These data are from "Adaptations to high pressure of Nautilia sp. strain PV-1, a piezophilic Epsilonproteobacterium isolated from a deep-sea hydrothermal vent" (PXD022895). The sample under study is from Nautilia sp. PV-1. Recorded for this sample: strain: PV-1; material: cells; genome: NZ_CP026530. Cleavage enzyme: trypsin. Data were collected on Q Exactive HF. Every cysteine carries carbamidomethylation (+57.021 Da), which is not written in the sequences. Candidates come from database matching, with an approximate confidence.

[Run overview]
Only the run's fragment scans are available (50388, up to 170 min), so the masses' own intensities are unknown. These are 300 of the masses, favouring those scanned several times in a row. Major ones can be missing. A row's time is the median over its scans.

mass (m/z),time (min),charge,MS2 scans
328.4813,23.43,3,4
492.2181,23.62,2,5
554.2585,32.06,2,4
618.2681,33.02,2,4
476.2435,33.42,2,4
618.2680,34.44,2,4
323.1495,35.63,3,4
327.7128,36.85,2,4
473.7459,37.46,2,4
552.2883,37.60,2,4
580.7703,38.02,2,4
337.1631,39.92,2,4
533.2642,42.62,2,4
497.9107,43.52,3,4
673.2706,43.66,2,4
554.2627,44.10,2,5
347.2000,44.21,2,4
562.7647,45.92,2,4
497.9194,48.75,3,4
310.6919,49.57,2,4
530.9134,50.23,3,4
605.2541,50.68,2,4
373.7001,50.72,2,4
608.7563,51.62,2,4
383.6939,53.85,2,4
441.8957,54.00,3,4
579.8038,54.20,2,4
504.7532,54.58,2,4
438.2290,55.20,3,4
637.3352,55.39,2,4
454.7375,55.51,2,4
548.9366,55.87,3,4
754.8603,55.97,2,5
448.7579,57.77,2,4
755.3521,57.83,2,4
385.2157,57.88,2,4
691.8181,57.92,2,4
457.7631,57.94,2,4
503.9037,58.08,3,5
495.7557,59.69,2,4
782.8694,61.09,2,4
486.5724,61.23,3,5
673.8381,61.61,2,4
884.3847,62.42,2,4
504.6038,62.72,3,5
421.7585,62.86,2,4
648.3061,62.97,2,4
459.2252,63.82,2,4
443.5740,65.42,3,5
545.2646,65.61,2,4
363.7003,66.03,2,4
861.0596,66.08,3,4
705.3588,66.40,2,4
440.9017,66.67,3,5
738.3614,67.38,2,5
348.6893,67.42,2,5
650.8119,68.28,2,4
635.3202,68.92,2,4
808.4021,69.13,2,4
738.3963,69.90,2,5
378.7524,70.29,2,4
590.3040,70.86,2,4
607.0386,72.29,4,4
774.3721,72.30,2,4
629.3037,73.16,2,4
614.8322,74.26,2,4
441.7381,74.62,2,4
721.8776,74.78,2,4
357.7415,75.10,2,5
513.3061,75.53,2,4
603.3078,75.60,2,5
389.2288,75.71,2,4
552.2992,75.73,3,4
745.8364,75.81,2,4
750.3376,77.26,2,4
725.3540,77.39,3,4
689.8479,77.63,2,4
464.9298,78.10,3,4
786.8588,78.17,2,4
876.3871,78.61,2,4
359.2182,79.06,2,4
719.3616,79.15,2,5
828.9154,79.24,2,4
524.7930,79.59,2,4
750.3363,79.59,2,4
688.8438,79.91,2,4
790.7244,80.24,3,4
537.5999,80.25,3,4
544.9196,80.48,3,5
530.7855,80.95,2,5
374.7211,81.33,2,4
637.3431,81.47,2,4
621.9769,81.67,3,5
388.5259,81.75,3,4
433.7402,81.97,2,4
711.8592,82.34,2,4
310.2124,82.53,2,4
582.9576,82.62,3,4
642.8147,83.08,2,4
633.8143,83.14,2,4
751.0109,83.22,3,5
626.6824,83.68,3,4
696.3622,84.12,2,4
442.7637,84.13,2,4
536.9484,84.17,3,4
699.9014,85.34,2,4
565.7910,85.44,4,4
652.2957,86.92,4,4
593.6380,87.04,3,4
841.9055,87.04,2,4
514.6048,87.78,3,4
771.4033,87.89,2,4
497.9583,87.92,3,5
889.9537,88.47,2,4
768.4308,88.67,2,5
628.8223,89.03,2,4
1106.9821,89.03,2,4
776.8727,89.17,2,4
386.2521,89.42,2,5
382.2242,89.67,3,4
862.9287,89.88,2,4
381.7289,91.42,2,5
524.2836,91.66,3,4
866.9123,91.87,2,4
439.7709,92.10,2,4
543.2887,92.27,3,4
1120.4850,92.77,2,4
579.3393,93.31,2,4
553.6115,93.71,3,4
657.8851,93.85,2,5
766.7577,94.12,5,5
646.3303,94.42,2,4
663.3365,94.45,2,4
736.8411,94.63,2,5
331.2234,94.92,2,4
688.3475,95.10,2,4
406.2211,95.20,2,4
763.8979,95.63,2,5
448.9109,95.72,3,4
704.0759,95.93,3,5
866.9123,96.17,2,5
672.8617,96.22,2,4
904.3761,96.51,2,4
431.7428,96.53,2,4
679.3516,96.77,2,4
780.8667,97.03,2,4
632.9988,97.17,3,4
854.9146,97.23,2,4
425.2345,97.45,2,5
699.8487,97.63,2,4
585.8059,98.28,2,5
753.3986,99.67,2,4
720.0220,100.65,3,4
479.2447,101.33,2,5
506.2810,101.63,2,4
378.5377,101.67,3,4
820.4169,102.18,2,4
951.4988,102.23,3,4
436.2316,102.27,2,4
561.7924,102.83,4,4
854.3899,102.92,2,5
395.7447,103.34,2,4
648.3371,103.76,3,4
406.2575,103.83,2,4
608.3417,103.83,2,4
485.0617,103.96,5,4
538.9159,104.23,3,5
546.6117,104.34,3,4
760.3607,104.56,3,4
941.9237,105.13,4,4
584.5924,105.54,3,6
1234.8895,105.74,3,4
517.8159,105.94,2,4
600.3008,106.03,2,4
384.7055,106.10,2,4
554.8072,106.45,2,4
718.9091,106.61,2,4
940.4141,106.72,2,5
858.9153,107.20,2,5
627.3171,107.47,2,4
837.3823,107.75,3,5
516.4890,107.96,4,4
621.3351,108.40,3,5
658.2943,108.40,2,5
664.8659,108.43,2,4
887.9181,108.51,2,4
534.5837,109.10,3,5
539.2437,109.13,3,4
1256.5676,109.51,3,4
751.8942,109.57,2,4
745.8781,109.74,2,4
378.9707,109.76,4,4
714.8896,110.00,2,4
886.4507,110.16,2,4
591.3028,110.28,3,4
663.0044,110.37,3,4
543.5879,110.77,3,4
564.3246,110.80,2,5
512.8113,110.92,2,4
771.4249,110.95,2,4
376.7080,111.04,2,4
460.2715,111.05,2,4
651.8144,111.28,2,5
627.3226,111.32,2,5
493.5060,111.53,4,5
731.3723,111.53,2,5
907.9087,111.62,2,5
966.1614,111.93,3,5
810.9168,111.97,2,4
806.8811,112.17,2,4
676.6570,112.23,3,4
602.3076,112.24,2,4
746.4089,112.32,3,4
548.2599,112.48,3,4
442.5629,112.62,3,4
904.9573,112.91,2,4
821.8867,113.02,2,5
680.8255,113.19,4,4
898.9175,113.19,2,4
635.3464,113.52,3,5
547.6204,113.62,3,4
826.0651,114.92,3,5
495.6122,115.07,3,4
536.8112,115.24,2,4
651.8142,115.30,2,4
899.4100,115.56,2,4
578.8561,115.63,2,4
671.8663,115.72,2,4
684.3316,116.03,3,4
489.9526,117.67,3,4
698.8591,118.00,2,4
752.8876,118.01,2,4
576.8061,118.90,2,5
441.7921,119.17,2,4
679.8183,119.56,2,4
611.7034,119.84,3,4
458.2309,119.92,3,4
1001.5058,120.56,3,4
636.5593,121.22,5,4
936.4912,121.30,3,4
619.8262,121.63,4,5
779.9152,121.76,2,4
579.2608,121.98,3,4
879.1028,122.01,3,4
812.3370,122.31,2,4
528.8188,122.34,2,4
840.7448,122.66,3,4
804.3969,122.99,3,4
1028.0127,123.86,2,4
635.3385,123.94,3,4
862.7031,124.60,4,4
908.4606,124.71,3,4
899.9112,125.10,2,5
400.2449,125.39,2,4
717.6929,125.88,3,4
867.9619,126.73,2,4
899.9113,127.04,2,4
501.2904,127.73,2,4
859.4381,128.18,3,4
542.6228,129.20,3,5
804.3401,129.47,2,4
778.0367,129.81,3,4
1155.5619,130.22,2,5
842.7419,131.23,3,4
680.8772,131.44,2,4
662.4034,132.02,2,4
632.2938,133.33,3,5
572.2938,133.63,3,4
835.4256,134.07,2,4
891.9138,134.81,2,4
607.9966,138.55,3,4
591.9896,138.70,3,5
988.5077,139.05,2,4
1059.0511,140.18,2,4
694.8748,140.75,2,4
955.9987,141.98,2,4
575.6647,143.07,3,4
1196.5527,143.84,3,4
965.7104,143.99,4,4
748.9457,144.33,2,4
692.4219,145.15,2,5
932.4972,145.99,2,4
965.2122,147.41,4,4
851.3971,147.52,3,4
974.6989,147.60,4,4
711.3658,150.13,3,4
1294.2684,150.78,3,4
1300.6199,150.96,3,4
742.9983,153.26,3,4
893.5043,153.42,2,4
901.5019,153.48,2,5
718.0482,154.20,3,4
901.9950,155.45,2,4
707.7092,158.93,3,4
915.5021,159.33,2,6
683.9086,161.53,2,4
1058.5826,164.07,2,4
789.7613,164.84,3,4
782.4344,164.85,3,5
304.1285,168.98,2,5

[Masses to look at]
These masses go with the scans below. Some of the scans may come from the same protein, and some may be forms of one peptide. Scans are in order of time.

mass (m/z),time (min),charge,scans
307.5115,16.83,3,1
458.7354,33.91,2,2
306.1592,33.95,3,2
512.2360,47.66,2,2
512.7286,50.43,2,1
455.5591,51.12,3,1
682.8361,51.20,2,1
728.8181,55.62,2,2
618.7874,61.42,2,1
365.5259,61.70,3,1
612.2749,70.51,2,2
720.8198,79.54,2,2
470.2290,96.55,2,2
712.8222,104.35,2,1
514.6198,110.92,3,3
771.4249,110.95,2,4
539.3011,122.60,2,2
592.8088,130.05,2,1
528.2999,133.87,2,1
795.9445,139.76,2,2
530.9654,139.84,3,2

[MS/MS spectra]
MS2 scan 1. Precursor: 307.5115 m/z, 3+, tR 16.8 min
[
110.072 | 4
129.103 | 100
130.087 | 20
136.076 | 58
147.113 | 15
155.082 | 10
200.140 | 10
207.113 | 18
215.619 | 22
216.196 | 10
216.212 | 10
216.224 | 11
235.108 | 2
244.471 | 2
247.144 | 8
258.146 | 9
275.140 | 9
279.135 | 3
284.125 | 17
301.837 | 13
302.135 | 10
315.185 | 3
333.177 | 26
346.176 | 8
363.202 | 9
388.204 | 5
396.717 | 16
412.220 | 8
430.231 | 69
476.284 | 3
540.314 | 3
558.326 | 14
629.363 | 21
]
Fragment ions:
129.103 y1-18
430.231 y4
136.076 imm Y
333.177 y3
215.619 y4(2+)
629.363 y6
130.087 y1-17
207.113 int. YA-28
284.125 int. PGE
396.717 y7(2+)
147.113 y1
558.326 y5
301.837 parent-17(3+)
200.140 int. AK
155.082 int. PG
258.146 y2-18
275.140 b2-17
363.202 b3
412.220 y4-18
346.176 b3-17
388.204 y7-17(2+)
540.314 y5-18
315.185 y6(2+)
235.108 int. YA
Sequence: KYAKPGEK (almost certain)

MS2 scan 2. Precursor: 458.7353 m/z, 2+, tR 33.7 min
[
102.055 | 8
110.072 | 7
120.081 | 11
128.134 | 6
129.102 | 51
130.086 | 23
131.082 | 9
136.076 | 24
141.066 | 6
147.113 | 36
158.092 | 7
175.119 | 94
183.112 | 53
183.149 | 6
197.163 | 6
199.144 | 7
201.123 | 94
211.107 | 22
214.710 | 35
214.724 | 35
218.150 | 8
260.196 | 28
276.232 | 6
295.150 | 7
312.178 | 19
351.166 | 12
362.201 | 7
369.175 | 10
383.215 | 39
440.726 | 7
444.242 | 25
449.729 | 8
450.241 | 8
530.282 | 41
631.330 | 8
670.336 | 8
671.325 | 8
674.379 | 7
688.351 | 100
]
Fragment ions:
688.351 y6
175.119 y1
201.123 a2
530.282 y4
383.215 y3
211.107 b2-18
312.178 y2
120.081 imm F
369.175 b4-18
102.055 a1
631.330 y5
449.729 parent-18(2+)
670.336 y6-18
671.325 y6-17
110.072 imm H
295.150 y2-17
158.092 y1-17
Sequence: EVGTFAHR (almost certain)

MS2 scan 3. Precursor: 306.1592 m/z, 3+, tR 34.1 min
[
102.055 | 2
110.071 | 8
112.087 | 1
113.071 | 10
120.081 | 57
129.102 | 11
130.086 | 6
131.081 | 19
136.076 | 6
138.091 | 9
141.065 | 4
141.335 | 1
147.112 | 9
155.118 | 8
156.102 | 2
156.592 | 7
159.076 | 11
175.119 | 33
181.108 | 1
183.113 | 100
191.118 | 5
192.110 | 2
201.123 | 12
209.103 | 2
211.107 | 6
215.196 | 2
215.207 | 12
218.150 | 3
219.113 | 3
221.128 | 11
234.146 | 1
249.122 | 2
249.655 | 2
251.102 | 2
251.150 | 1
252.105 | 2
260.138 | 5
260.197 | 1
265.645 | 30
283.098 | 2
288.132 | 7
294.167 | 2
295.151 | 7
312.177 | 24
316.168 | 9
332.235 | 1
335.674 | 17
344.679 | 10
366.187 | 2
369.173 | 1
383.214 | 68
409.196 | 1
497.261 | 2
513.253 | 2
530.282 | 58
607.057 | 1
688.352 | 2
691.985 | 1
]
Same neutral mass as scan 2, at another charge and at about the same time. The peaks in common include that scan's y1, y2, y3, y4 and y6.
Fragment ions:
383.214 y3
530.282 y4
120.081 imm F
175.119 y1
265.645 y4(2+)
312.177 y2
131.081 int. GT-28
335.674 y6-18(2+)
201.123 a2
159.076 int. GT
221.128 int. TF-28
344.679 y6(2+)
316.168 y5(2+)
110.071 imm H
295.151 y2-17
156.592 y2(2+)
211.107 b2-18
191.118 int. FA-28
141.065 int. GT-18
219.113 int. FA
688.352 y6
209.103 int. AH
102.055 a1
192.110 y3(2+)
294.167 y2-18
366.187 y3-17
249.122 int. TF
513.253 y4-17
369.173 b4-18
112.087 imm R-17
181.108 int. AH-28
Sequence: EVGTFAHR (almost certain)

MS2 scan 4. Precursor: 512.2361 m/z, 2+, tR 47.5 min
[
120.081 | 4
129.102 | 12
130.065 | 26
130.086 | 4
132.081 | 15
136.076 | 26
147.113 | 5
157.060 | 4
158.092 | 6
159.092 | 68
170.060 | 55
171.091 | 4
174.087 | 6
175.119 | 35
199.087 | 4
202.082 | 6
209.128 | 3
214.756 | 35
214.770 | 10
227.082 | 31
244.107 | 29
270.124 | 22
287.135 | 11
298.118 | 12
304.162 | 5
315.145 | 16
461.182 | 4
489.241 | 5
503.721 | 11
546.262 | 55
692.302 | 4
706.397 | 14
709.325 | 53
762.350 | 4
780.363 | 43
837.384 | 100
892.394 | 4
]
Fragment ions:
837.384 y8
159.092 imm W
546.262 y5
709.325 y6
780.363 y7
175.119 y1
244.107 b2
136.076 imm Y
315.145 b3
287.135 y2-17
503.721 parent-17(2+)
158.092 y1-17
489.241 y4
304.162 y2
692.302 y6-17
762.350 y7-18
Sequence: WGAYGNAER (almost certain)

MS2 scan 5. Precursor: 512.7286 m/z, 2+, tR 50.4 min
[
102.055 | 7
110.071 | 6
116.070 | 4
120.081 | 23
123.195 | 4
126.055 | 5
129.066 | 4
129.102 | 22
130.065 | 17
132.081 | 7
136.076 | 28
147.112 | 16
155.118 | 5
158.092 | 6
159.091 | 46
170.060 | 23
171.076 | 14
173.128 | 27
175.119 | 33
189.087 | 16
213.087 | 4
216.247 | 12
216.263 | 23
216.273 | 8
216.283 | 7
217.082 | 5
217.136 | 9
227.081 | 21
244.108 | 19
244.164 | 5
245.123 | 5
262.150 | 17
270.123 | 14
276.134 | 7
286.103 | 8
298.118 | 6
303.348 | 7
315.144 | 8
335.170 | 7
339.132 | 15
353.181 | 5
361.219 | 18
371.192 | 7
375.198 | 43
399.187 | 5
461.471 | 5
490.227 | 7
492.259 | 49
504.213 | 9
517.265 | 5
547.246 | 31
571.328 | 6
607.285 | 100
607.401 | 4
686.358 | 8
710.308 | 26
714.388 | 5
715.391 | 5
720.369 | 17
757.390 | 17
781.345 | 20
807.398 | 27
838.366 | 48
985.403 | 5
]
Against scan 4, this peptide measures about 0.99 Da heavier. Recurring here: that scan's b2, b3 and y1. Shifted by that mass: that scan's y4 to 490.227, y5 to 547.246, y6 to 710.308, y7 to 781.345, y8 to 838.366.
Fragment ions:
838.366 y8
159.091 imm W
375.198 y3
175.119 y1
547.246 y5
136.076 imm Y
710.308 y6
781.345 y7
244.108 b2
504.213 parent-17(2+)
315.144 b3
490.227 y4
102.055 imm E
158.092 y1-17
Sequence: WGAYGN[Deamidated]AER (almost certain)

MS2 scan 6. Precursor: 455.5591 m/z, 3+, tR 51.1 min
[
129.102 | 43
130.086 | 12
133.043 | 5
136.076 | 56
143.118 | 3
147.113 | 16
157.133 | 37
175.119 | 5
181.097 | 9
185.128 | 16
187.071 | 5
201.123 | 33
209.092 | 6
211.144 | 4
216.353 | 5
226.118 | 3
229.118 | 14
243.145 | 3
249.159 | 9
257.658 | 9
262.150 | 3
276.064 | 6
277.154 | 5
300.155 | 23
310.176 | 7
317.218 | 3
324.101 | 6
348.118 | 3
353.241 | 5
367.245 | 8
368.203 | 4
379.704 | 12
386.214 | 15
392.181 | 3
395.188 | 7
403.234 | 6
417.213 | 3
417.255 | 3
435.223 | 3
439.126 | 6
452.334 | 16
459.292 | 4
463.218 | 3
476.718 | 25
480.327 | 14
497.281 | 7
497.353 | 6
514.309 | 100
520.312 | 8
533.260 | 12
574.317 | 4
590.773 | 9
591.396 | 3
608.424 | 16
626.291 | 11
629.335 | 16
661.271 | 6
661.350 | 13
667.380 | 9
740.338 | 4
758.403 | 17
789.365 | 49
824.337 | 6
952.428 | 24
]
Fragment ions:
514.309 y4
136.076 imm Y
789.365 y6
129.102 y1-18
157.133 a2
201.123 int. DL-28
476.718 y7(2+)
952.428 y7
300.155 b3
147.113 y1
629.335 y5
185.128 b2
229.118 int. DL
130.086 y1-17
533.260 y8(2+)
626.291 y10(2+)
249.159 int. LY-28
590.773 y9(2+)
257.658 y4(2+)
395.188 y6(2+)
497.281 y4-17
439.126 int. YCD
276.064 int. CD
324.101 int. YC
187.071 int. AD
277.154 int. LY
133.043 imm C(cam)
368.203 int. PNR
463.218 int. ADLY
392.181 int. DLY
417.255 y3
Sequence: LADLYCDPNRK (almost certain)

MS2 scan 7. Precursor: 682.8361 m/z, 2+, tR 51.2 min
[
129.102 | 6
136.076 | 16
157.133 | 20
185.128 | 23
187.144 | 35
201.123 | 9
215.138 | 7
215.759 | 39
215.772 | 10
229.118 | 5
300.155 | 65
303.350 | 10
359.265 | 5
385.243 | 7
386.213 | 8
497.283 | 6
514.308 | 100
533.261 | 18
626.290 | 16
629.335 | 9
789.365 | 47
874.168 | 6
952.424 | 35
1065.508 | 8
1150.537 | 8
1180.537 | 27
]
The same neutral mass as scan 6, in a different charge state and at about the same time. Shared peaks include scan 6's b2, b3, y4, y5, y6, y7, y8(2+) and y10(2+).
Fragment ions:
514.308 y4
300.155 b3
789.365 y6
952.424 y7
1180.537 y9
185.128 b2
157.133 a2
533.261 y8(2+)
626.290 y10(2+)
136.076 imm Y
201.123 int. DL-28
629.335 y5
1065.508 y8
497.283 y4-17
129.102 y1-18
229.118 int. DL
Sequence: LADLYCDPNRK (almost certain)

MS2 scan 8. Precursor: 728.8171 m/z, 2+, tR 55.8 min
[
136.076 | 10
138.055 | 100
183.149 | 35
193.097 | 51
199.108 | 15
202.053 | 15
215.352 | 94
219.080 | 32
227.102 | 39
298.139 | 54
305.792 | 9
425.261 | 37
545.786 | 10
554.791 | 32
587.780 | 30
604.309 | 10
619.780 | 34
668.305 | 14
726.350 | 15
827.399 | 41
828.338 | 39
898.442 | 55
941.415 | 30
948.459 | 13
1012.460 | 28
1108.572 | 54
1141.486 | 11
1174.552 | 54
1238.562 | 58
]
Fragment ions:
1238.562 y10
1174.552 y10-64
298.139 int. PEA
828.338 y6
619.780 y10(2+)
219.080 b2
941.415 y7
587.780 y10-64(2+)
1012.460 y8
668.305 y5
948.459 y8-64
1141.486 y9
604.309 y5-64
136.076 imm Y
Sequence: AM[Oxidation]PEALCYM[Oxidation]NPK (almost certain)

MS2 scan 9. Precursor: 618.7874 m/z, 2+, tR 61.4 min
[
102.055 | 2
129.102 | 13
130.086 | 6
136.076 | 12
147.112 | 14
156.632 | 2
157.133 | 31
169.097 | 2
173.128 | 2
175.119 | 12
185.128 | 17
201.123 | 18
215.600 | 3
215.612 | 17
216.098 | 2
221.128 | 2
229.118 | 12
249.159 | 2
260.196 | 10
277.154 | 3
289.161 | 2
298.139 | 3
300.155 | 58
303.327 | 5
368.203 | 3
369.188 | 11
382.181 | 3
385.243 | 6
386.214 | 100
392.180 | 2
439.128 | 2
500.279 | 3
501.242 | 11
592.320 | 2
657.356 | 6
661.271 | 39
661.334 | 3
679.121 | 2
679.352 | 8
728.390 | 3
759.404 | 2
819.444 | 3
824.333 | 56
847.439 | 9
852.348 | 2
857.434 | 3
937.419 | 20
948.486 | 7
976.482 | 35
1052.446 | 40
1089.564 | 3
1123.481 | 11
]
Against scan 6, the neutral mass is about 128.10 Da lighter. Shared peaks include that scan's b2 and b3. Shifted by that mass: scan 6's y3 to 289.161 (y2 here), y4 to 386.214 (y3 here), y5 to 501.242 (y4 here), y6 to 661.271 (y5 here), y7 to 824.333 (y6 here).
Fragment ions:
386.214 y3
300.155 b3
824.333 y6
1052.446 y8
661.271 y5
157.133 a2
937.419 y7
201.123 int. DL-28
185.128 b2
175.119 y1
136.076 imm Y
229.118 int. DL
1123.481 y9
501.242 y4
369.188 y3-17
277.154 int. LY
368.203 y3-18
392.180 int. DLY
249.159 int. LY-28
289.161 y2
439.128 int. YCD
Sequence: LADLYCDPNR (almost certain)

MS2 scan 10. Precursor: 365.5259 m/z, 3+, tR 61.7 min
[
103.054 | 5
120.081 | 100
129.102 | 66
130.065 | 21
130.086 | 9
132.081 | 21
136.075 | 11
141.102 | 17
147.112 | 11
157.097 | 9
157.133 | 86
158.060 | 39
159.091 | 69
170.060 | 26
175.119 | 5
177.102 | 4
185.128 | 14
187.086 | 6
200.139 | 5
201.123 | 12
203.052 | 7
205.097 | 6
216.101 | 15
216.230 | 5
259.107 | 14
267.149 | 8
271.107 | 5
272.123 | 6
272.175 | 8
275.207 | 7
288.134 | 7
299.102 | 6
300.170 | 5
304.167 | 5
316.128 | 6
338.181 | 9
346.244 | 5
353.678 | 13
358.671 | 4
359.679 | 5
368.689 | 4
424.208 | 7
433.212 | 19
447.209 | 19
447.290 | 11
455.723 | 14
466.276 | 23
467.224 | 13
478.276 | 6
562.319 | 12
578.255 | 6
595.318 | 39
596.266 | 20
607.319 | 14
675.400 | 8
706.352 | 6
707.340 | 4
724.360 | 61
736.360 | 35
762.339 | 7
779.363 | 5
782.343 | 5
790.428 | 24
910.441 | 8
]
Fragment ions:
157.133 a2
159.091 imm W
129.102 y1-18
724.360 y5
595.318 y4
466.276 y3
447.209 y6-17(2+)
455.723 y6(2+)
185.128 b2
353.678 y5-18(2+)
136.075 imm Y
147.112 y1
130.086 y1-17
910.441 y6
578.255 int. EEYR
706.352 y5-18
707.340 y5-17
Sequence: ALWEEYRK (almost certain)

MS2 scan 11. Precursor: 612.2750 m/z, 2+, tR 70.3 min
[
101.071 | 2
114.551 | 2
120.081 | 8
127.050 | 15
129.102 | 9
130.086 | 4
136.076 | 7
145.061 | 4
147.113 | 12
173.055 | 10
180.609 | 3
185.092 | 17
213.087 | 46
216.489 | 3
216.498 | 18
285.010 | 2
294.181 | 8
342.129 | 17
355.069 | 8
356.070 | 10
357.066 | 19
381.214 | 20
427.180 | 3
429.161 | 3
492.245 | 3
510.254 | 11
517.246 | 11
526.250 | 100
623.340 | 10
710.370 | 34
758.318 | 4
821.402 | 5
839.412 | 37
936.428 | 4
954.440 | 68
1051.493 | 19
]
Fragment ions: no ion series assigned
Sequence: not identified

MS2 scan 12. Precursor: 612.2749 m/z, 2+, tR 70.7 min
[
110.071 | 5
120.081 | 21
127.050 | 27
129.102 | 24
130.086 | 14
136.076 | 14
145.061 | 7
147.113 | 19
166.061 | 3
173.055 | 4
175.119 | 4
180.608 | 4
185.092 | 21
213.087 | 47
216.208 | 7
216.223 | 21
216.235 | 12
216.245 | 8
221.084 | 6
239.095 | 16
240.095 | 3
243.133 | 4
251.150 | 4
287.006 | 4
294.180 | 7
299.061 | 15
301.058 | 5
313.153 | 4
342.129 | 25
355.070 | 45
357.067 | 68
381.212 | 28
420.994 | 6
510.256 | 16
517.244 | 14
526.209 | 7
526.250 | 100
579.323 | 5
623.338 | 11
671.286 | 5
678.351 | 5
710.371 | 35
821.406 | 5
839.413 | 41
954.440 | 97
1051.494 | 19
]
Fragment ions: no ion series assigned
Sequence: unknown

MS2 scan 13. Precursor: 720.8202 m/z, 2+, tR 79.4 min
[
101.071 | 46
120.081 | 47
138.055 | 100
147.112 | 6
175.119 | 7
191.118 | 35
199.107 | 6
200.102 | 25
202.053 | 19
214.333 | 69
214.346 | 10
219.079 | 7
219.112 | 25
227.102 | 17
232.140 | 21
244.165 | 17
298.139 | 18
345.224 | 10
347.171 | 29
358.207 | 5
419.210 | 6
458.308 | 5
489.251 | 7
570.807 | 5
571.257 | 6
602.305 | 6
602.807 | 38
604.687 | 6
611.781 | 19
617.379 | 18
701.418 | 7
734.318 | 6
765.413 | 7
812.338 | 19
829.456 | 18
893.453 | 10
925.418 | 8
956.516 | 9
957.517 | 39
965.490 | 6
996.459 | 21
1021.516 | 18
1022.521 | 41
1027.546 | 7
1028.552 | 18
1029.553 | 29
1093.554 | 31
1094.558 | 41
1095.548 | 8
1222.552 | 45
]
Relative to scan 8, this peptide measures about 15.99 Da lighter. Shared peaks include that scan's b2. Shifted by that mass, divided by the ion's charge: that scan's y6 to 812.338, y7 to 925.418, y8 to 996.459, y10 to 1222.552, y10(2+) to 611.781.
Fragment ions:
1222.552 y10
996.459 y8
812.338 y6
611.781 y10(2+)
244.165 y2
925.418 y7
489.251 y4
219.079 b2
147.112 y1
358.207 y3
Sequence: AM[Oxidation]PEALCYMNPK (almost certain)

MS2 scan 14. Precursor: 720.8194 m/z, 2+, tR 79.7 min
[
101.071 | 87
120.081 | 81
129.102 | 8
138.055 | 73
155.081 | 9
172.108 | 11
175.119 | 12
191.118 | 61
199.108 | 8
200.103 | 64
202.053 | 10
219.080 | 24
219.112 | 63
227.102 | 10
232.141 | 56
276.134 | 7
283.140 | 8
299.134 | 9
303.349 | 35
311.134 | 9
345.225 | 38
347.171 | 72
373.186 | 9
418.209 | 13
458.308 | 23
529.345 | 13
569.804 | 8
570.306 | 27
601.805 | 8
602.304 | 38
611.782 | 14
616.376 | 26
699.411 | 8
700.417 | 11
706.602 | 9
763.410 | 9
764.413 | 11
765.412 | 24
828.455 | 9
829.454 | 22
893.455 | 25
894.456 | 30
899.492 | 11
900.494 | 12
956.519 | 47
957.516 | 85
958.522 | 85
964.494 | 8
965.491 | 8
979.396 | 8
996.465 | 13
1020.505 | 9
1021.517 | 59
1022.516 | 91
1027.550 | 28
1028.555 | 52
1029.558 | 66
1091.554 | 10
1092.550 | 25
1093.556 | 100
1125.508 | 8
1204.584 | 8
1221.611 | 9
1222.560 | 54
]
The same precursor as scan 13 and at about the same time. The peaks in common include scan 13's b2, y8, y10 and y10(2+).
Fragment ions:
1222.560 y10
219.080 b2
611.782 y10(2+)
996.465 y8
155.081 b2-64
1125.508 y9
129.102 y1-18
Sequence: AM[Oxidation]PEALCYMNPK (highly likely)
Probable second peptide in the scan: FAQAGAEM[Oxidation]SALLGR (2+, m/z 719.36): y1 175.119, b2 219.112, y2 232.141, y3 345.225, b3 347.171, b4 418.209, y4 458.308, y5 529.345, y6 616.376, y7 763.410, y11 1091.554

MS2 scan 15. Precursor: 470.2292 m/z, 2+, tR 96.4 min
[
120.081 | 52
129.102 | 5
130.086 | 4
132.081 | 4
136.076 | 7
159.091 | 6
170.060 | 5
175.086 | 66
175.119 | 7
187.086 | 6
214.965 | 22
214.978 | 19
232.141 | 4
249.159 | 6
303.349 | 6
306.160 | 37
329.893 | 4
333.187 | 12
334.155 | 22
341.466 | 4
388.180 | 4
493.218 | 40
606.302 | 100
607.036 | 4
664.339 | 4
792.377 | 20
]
Fragment ions:
606.302 y5
120.081 imm F
493.218 y4
306.160 a2
334.155 b2
792.377 y6
333.187 y3
175.119 y1
159.091 imm W
388.180 y6-17(2+)
232.141 y2
Sequence: FWLCTGR (almost certain)

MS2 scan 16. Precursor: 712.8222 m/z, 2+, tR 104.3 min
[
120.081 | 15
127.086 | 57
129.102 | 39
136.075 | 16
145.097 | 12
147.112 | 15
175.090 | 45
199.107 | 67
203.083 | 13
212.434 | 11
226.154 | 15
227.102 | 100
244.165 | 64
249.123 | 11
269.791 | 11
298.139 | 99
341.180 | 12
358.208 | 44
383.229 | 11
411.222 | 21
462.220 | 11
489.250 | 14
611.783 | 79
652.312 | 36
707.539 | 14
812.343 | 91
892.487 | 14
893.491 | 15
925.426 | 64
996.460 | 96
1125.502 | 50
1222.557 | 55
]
Compared with scan 14, the neutral mass is about 15.99 Da lighter. Recurring here: that scan's y8, y9, y10 and y10(2+). Shifted by that mass: scan 14's b2 to 203.083.
Fragment ions:
227.102 int. PE
298.139 int. PEA
996.460 y8
812.343 y6
611.783 y10(2+)
199.107 int. PE-28
925.426 y7
244.165 y2
1222.557 y10
1125.502 y9
175.090 a2
358.208 y3
129.102 y1-18
652.312 y5
411.222 int. PEAL
136.075 imm Y
226.154 y2-18
147.112 y1
489.250 y4
203.083 b2
341.180 y3-17
Sequence: AMPEALCYMNPK (almost certain)

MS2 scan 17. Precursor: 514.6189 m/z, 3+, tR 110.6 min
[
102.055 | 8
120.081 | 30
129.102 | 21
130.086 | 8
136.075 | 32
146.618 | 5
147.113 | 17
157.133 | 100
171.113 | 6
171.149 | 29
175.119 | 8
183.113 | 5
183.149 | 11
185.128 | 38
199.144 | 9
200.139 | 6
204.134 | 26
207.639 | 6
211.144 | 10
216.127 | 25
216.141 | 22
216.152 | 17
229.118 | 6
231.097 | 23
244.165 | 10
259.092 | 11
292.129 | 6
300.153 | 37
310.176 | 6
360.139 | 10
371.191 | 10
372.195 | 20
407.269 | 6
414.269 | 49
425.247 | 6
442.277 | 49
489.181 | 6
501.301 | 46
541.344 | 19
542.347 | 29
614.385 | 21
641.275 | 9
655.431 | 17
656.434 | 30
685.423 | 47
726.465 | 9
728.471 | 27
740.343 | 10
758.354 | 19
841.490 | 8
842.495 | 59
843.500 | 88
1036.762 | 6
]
Fragment ions:
414.269 y4
685.423 y7
501.301 y5
300.153 int. EAV
171.149 a2
204.134 y2
129.102 y1-18
614.385 y6
758.354 b7
147.113 y1
371.191 int. EAVA
740.343 b7-18
360.139 int. TEE
199.144 b2
130.086 y1-17
102.055 imm E
489.181 int. TEEE
207.639 y4(2+)
Sequence: VVTEEEAVALSPIGK (almost certain)

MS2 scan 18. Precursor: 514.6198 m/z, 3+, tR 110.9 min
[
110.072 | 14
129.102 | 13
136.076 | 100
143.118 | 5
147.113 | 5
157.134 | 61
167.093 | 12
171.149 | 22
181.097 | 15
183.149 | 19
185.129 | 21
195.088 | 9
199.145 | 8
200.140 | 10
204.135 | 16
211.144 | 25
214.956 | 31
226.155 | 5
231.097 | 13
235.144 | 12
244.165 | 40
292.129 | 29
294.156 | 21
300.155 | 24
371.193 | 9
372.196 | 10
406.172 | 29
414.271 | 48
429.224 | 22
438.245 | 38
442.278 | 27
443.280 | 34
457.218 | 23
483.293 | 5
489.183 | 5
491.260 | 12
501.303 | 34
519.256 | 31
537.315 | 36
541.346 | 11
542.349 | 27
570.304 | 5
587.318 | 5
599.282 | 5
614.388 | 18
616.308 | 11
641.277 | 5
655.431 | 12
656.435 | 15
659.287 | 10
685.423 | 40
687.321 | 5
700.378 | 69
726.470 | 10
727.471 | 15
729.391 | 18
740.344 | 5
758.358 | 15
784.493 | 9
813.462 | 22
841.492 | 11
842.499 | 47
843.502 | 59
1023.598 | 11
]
The same precursor as scan 17 and at about the same time. Recurring here: scan 17's b2, b7, y1, y2, y4, y5, y6 and y7.
Fragment ions:
414.271 y4
685.423 y7
501.303 y5
171.149 a2
614.388 y6
204.135 y2
758.358 b7
129.102 y1-18
784.493 y8
199.145 b2
147.113 y1
483.293 y5-18
740.344 b7-18
687.321 b6
Sequence: VVTEEEAVALSPIGK (almost certain)

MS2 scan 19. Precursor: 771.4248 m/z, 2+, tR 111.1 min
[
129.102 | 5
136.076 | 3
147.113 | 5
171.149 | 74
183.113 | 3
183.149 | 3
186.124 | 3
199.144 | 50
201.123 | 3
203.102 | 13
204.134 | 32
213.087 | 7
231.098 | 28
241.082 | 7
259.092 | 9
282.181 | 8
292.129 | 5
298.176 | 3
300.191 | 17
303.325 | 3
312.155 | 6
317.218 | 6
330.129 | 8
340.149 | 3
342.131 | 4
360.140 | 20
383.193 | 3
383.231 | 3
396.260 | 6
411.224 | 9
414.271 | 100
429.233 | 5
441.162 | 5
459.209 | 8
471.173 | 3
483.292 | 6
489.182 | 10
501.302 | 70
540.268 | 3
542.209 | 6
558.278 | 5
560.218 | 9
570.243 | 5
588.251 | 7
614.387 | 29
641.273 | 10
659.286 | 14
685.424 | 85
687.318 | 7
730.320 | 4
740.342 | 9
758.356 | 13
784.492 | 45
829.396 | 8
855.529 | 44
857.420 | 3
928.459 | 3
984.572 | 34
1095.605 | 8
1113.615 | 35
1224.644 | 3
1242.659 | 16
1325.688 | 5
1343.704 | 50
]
The same neutral mass as scan 17, at another charge. The peaks in common include scan 17's b2, b7, y1, y2, y4, y5, y6 and y7.
Fragment ions:
414.271 y4
685.424 y7
171.149 a2
501.302 y5
1343.704 y13
199.144 b2
784.492 y8
855.529 y9
1113.615 y11
984.572 y10
204.134 y2
614.387 y6
231.098 int. TE
360.140 int. TEE
300.191 b3
1242.659 y12
203.102 int. TE-28
758.356 b7
489.182 int. TEEE
740.342 b7-18
259.092 int. EE
411.224 b4-18
330.129 int. EEA
1095.605 y11-18
282.181 b3-18
459.209 int. VTEE
213.087 int. TE-18
687.318 b6
241.082 int. EE-18
317.218 y3
483.292 y5-18
396.260 y4-18
558.278 b5
429.233 b4
1325.688 y13-18
147.113 y1
129.102 y1-18
342.131 int. TEE-18
1224.644 y12-18
298.176 int. LSP
186.124 y2-18
928.459 b9
540.268 b5-18
201.123 int. VT
183.113 int. VT-18
857.420 b8
Sequence: VVTEEEAVALSPIGK (almost certain)

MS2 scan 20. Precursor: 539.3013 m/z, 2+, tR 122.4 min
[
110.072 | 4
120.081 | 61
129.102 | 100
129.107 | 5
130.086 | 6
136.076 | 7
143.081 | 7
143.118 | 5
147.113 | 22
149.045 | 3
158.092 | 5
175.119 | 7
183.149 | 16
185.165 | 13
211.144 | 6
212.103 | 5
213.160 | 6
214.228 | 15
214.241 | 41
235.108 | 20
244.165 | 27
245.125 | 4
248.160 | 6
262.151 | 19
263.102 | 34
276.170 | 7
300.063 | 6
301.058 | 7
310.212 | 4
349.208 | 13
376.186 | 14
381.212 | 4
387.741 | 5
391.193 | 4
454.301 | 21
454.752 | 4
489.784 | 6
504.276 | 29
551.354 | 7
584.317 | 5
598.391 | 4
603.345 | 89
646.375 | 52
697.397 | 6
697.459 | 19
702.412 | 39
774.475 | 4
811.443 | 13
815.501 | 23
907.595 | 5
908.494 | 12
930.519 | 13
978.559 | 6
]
Fragment ions:
603.345 y5
120.081 imm F
702.412 y6
263.102 b2
504.276 y4
815.501 y7
235.108 a2
262.151 y2
376.186 b3
185.165 int. LV-28
930.519 y8
175.119 y1
213.160 int. LV
158.092 y1-17
245.125 y2-17
Sequence: FDLVVVE[Methyl]SR (highly likely)

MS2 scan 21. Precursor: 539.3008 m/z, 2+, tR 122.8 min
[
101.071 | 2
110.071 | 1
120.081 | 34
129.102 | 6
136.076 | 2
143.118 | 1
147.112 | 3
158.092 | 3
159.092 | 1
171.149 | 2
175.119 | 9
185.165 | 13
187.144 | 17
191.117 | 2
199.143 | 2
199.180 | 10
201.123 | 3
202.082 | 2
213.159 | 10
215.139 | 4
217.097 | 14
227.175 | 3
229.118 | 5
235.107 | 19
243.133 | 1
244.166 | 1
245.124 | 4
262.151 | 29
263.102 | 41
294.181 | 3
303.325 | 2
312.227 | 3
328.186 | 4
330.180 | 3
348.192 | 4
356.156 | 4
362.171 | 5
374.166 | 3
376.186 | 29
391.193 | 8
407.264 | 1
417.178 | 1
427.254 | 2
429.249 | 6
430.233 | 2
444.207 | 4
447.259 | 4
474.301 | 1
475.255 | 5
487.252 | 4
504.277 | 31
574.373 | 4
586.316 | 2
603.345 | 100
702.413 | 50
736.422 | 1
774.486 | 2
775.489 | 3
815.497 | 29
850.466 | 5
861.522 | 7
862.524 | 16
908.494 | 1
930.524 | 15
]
The same neutral mass and time as scan 20, whose b2, b3, y2, y4, y5, y6, y7 and y8 recur. So this is probably the same peptide, though this scan can't settle it alone.
Fragment ions: no ion series assigned
Sequence: unidentified

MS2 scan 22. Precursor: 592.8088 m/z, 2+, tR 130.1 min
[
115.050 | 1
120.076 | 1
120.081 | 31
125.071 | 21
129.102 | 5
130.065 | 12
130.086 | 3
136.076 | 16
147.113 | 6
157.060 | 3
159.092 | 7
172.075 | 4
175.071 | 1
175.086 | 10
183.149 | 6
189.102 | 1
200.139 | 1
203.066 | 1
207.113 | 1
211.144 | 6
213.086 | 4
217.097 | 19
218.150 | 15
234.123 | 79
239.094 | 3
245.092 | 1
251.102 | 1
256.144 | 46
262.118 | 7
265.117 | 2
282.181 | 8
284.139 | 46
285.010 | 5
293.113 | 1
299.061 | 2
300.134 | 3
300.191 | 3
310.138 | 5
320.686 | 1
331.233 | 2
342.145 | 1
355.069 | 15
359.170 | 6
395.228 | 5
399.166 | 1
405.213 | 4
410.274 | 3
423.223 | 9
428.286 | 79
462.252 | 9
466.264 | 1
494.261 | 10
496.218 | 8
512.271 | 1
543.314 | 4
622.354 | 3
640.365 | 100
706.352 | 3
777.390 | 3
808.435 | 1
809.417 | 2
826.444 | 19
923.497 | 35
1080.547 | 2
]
Fragment ions:
640.365 y6
428.286 y4
234.123 a2
256.144 int. PW-28
284.139 int. PW
923.497 y8
120.081 imm F
826.444 y7
218.150 y2
494.261 int. PDPIA
462.252 y8(2+)
423.223 int. PDPI
282.181 int. PIA
496.218 int. PWPD
262.118 b2
159.092 imm W
359.170 b3
183.149 int. PI-28
211.144 int. PI
147.113 y1
310.138 int. PDP
129.102 y1-18
543.314 y5
405.213 y7-17(2+)
213.086 int. PD
410.274 y4-18
706.352 int. PWPDPI
130.086 y1-17
622.354 y6-18
809.417 y7-17
331.233 y3
200.139 y2-18
399.166 int. WPD
808.435 y7-18
320.686 y6(2+)
342.145 b3-17
245.092 b2-17
Sequence: NFPWPDPIAK (almost certain)

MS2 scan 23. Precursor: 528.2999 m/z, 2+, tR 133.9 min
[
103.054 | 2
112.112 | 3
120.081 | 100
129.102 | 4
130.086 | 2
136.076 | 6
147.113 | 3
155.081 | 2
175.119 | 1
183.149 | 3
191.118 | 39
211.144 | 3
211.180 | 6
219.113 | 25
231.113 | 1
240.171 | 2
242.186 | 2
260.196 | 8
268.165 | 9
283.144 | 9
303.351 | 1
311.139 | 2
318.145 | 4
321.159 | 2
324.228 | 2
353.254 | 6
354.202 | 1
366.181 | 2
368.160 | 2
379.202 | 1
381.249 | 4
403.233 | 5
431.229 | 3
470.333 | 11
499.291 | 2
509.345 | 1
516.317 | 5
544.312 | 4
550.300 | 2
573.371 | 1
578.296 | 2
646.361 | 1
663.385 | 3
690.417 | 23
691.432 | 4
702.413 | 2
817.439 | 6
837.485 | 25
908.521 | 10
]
Fragment ions:
120.081 imm F
191.118 a2
837.485 y7
219.113 b2
690.417 y6
470.333 y4
908.521 y8
283.144 int. FY-28
268.165 int. GPL
260.196 y2
136.076 imm Y
381.249 int. GPLL
318.145 int. YGP
129.102 y1-18
211.144 int. PL
431.229 int. YGPL
183.149 int. PL-28
147.113 y1
155.081 int. GP
311.139 int. FY
324.228 int. PLL
130.086 y1-17
366.181 b3
242.186 y2-18
368.160 int. FYG
Sequence: FAFYGPLLK (almost certain)

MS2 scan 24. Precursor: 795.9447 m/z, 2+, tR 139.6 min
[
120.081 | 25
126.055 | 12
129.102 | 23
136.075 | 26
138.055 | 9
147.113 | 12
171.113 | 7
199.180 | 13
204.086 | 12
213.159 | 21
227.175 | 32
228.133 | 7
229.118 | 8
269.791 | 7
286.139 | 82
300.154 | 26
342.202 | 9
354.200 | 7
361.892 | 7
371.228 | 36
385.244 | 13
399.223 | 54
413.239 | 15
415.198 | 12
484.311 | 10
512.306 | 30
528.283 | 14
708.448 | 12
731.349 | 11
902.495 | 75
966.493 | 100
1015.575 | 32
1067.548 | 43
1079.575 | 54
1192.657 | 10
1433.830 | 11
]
Fragment ions:
966.493 y8
286.139 b3
399.223 b4
1079.575 y9
371.228 a4
227.175 int. LI
512.306 b5
300.154 int. ADL
136.075 imm Y
129.102 y1-18
413.239 int. ADLI
528.283 int. PVSMI
199.180 int. LI-28
147.113 y1
415.198 int. PVSM
484.311 a5
1192.657 y10
342.202 int. DLI
229.118 int. DL
171.113 b2
Sequence: VADLILPVSMIYEK (highly likely)

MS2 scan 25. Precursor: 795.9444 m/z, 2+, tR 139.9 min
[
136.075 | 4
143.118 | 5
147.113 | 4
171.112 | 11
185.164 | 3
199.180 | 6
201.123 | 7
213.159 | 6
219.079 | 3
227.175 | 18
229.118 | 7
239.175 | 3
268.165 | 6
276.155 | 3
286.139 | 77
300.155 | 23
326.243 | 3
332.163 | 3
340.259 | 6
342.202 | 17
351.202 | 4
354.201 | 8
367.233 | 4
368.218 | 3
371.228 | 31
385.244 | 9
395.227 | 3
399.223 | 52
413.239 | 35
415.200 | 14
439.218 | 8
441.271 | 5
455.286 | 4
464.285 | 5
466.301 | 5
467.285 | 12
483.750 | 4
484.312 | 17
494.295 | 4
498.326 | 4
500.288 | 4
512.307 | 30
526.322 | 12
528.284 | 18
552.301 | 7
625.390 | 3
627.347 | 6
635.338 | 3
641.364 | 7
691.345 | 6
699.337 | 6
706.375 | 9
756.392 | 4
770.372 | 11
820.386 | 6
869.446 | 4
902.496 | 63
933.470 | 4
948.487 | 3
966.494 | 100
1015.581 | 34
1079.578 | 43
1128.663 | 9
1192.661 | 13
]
The same precursor as scan 24 and at about the same time. The peaks in common include scan 24's b2, b3, b4, b5, y1, y8, y9 and y10.
Fragment ions:
966.494 y8
286.139 b3
399.223 b4
1079.578 y9
413.239 int. ADLI
371.228 a4
512.307 b5
300.155 int. ADL
528.284 int. PVSMI
227.175 int. LI
484.312 a5
342.202 int. DLI
415.200 int. PVSM
1192.661 y10
770.372 y6
171.112 b2
439.218 y3
229.118 int. DL
201.123 int. DL-28
552.301 y4
199.180 int. LI-28
691.345 int. PVSMIY
340.259 int. LIL
143.118 a2
483.750 y8(2+)
136.075 imm Y
455.286 int. DLIL
494.295 b5-18
869.446 y7
147.113 y1
948.487 y8-18
625.390 b6
332.163 int. SMI
219.079 int. SM
276.155 y2
Sequence: VADLILPVSMIYEK (almost certain)

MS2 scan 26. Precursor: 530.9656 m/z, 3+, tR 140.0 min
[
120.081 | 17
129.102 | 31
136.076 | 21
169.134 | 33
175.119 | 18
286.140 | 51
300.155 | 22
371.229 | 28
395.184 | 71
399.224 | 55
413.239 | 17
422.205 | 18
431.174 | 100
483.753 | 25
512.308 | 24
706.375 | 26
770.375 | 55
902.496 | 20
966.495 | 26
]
Same neutral mass as scan 24, at another charge and at about the same time. Shared peaks include scan 24's b3, b4, b5 and y8.
Fragment ions:
770.375 y6
399.224 b4
286.140 b3
129.102 y1-18
371.229 a4
966.495 y8
483.753 y8(2+)
512.308 b5
300.155 int. ADL
136.076 imm Y
413.239 int. ADLI
Sequence: VADLILPVSMIYEK (highly likely)

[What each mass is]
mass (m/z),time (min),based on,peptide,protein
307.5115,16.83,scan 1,KYAKPGEK,napA
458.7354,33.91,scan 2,EVGTFAHR,napA
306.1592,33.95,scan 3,EVGTFAHR,napA
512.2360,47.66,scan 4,WGAYGNAER,napA
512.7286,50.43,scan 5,WGAYGN[Deamidated]AER,napA
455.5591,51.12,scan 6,LADLYCDPNRK,napA
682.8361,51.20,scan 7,LADLYCDPNRK,napA
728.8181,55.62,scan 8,AM[Oxidation]PEALCYM[Oxidation]NPK,napA
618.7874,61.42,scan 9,LADLYCDPNR,napA
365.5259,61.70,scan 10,ALWEEYRK,napA
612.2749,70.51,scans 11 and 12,not assigned,-
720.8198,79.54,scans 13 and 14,AM[Oxidation]PEALCYMNPK,napA
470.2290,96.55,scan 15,FWLCTGR,napA
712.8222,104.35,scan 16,AMPEALCYMNPK,napA
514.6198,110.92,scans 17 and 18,VVTEEEAVALSPIGK,napA
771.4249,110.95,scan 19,VVTEEEAVALSPIGK,napA
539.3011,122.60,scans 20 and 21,FDLVVVE[Methyl]SR,napA
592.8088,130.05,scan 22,NFPWPDPIAK,napA
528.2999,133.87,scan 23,FAFYGPLLK,napA
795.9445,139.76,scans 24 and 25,VADLILPVSMIYEK,napA
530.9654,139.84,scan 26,VADLILPVSMIYEK,napA

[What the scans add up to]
- Scans 1, 2, 3, 4, 5, 6, 7, 8, 9, 10, 13, 14, 15, 16, 17, 18, 19, 20, 22, 23, 24, 25 and 26: 13 peptides of Periplasmic nitrate reductase (napA, B9L8L4, Nautilia profundicola). These scans cover residues 329-343, 405-415, 469-476, 567-589, 663-672, 710-717, 762-778, 823-829, 849-860 and 870-878 of its 937 residues.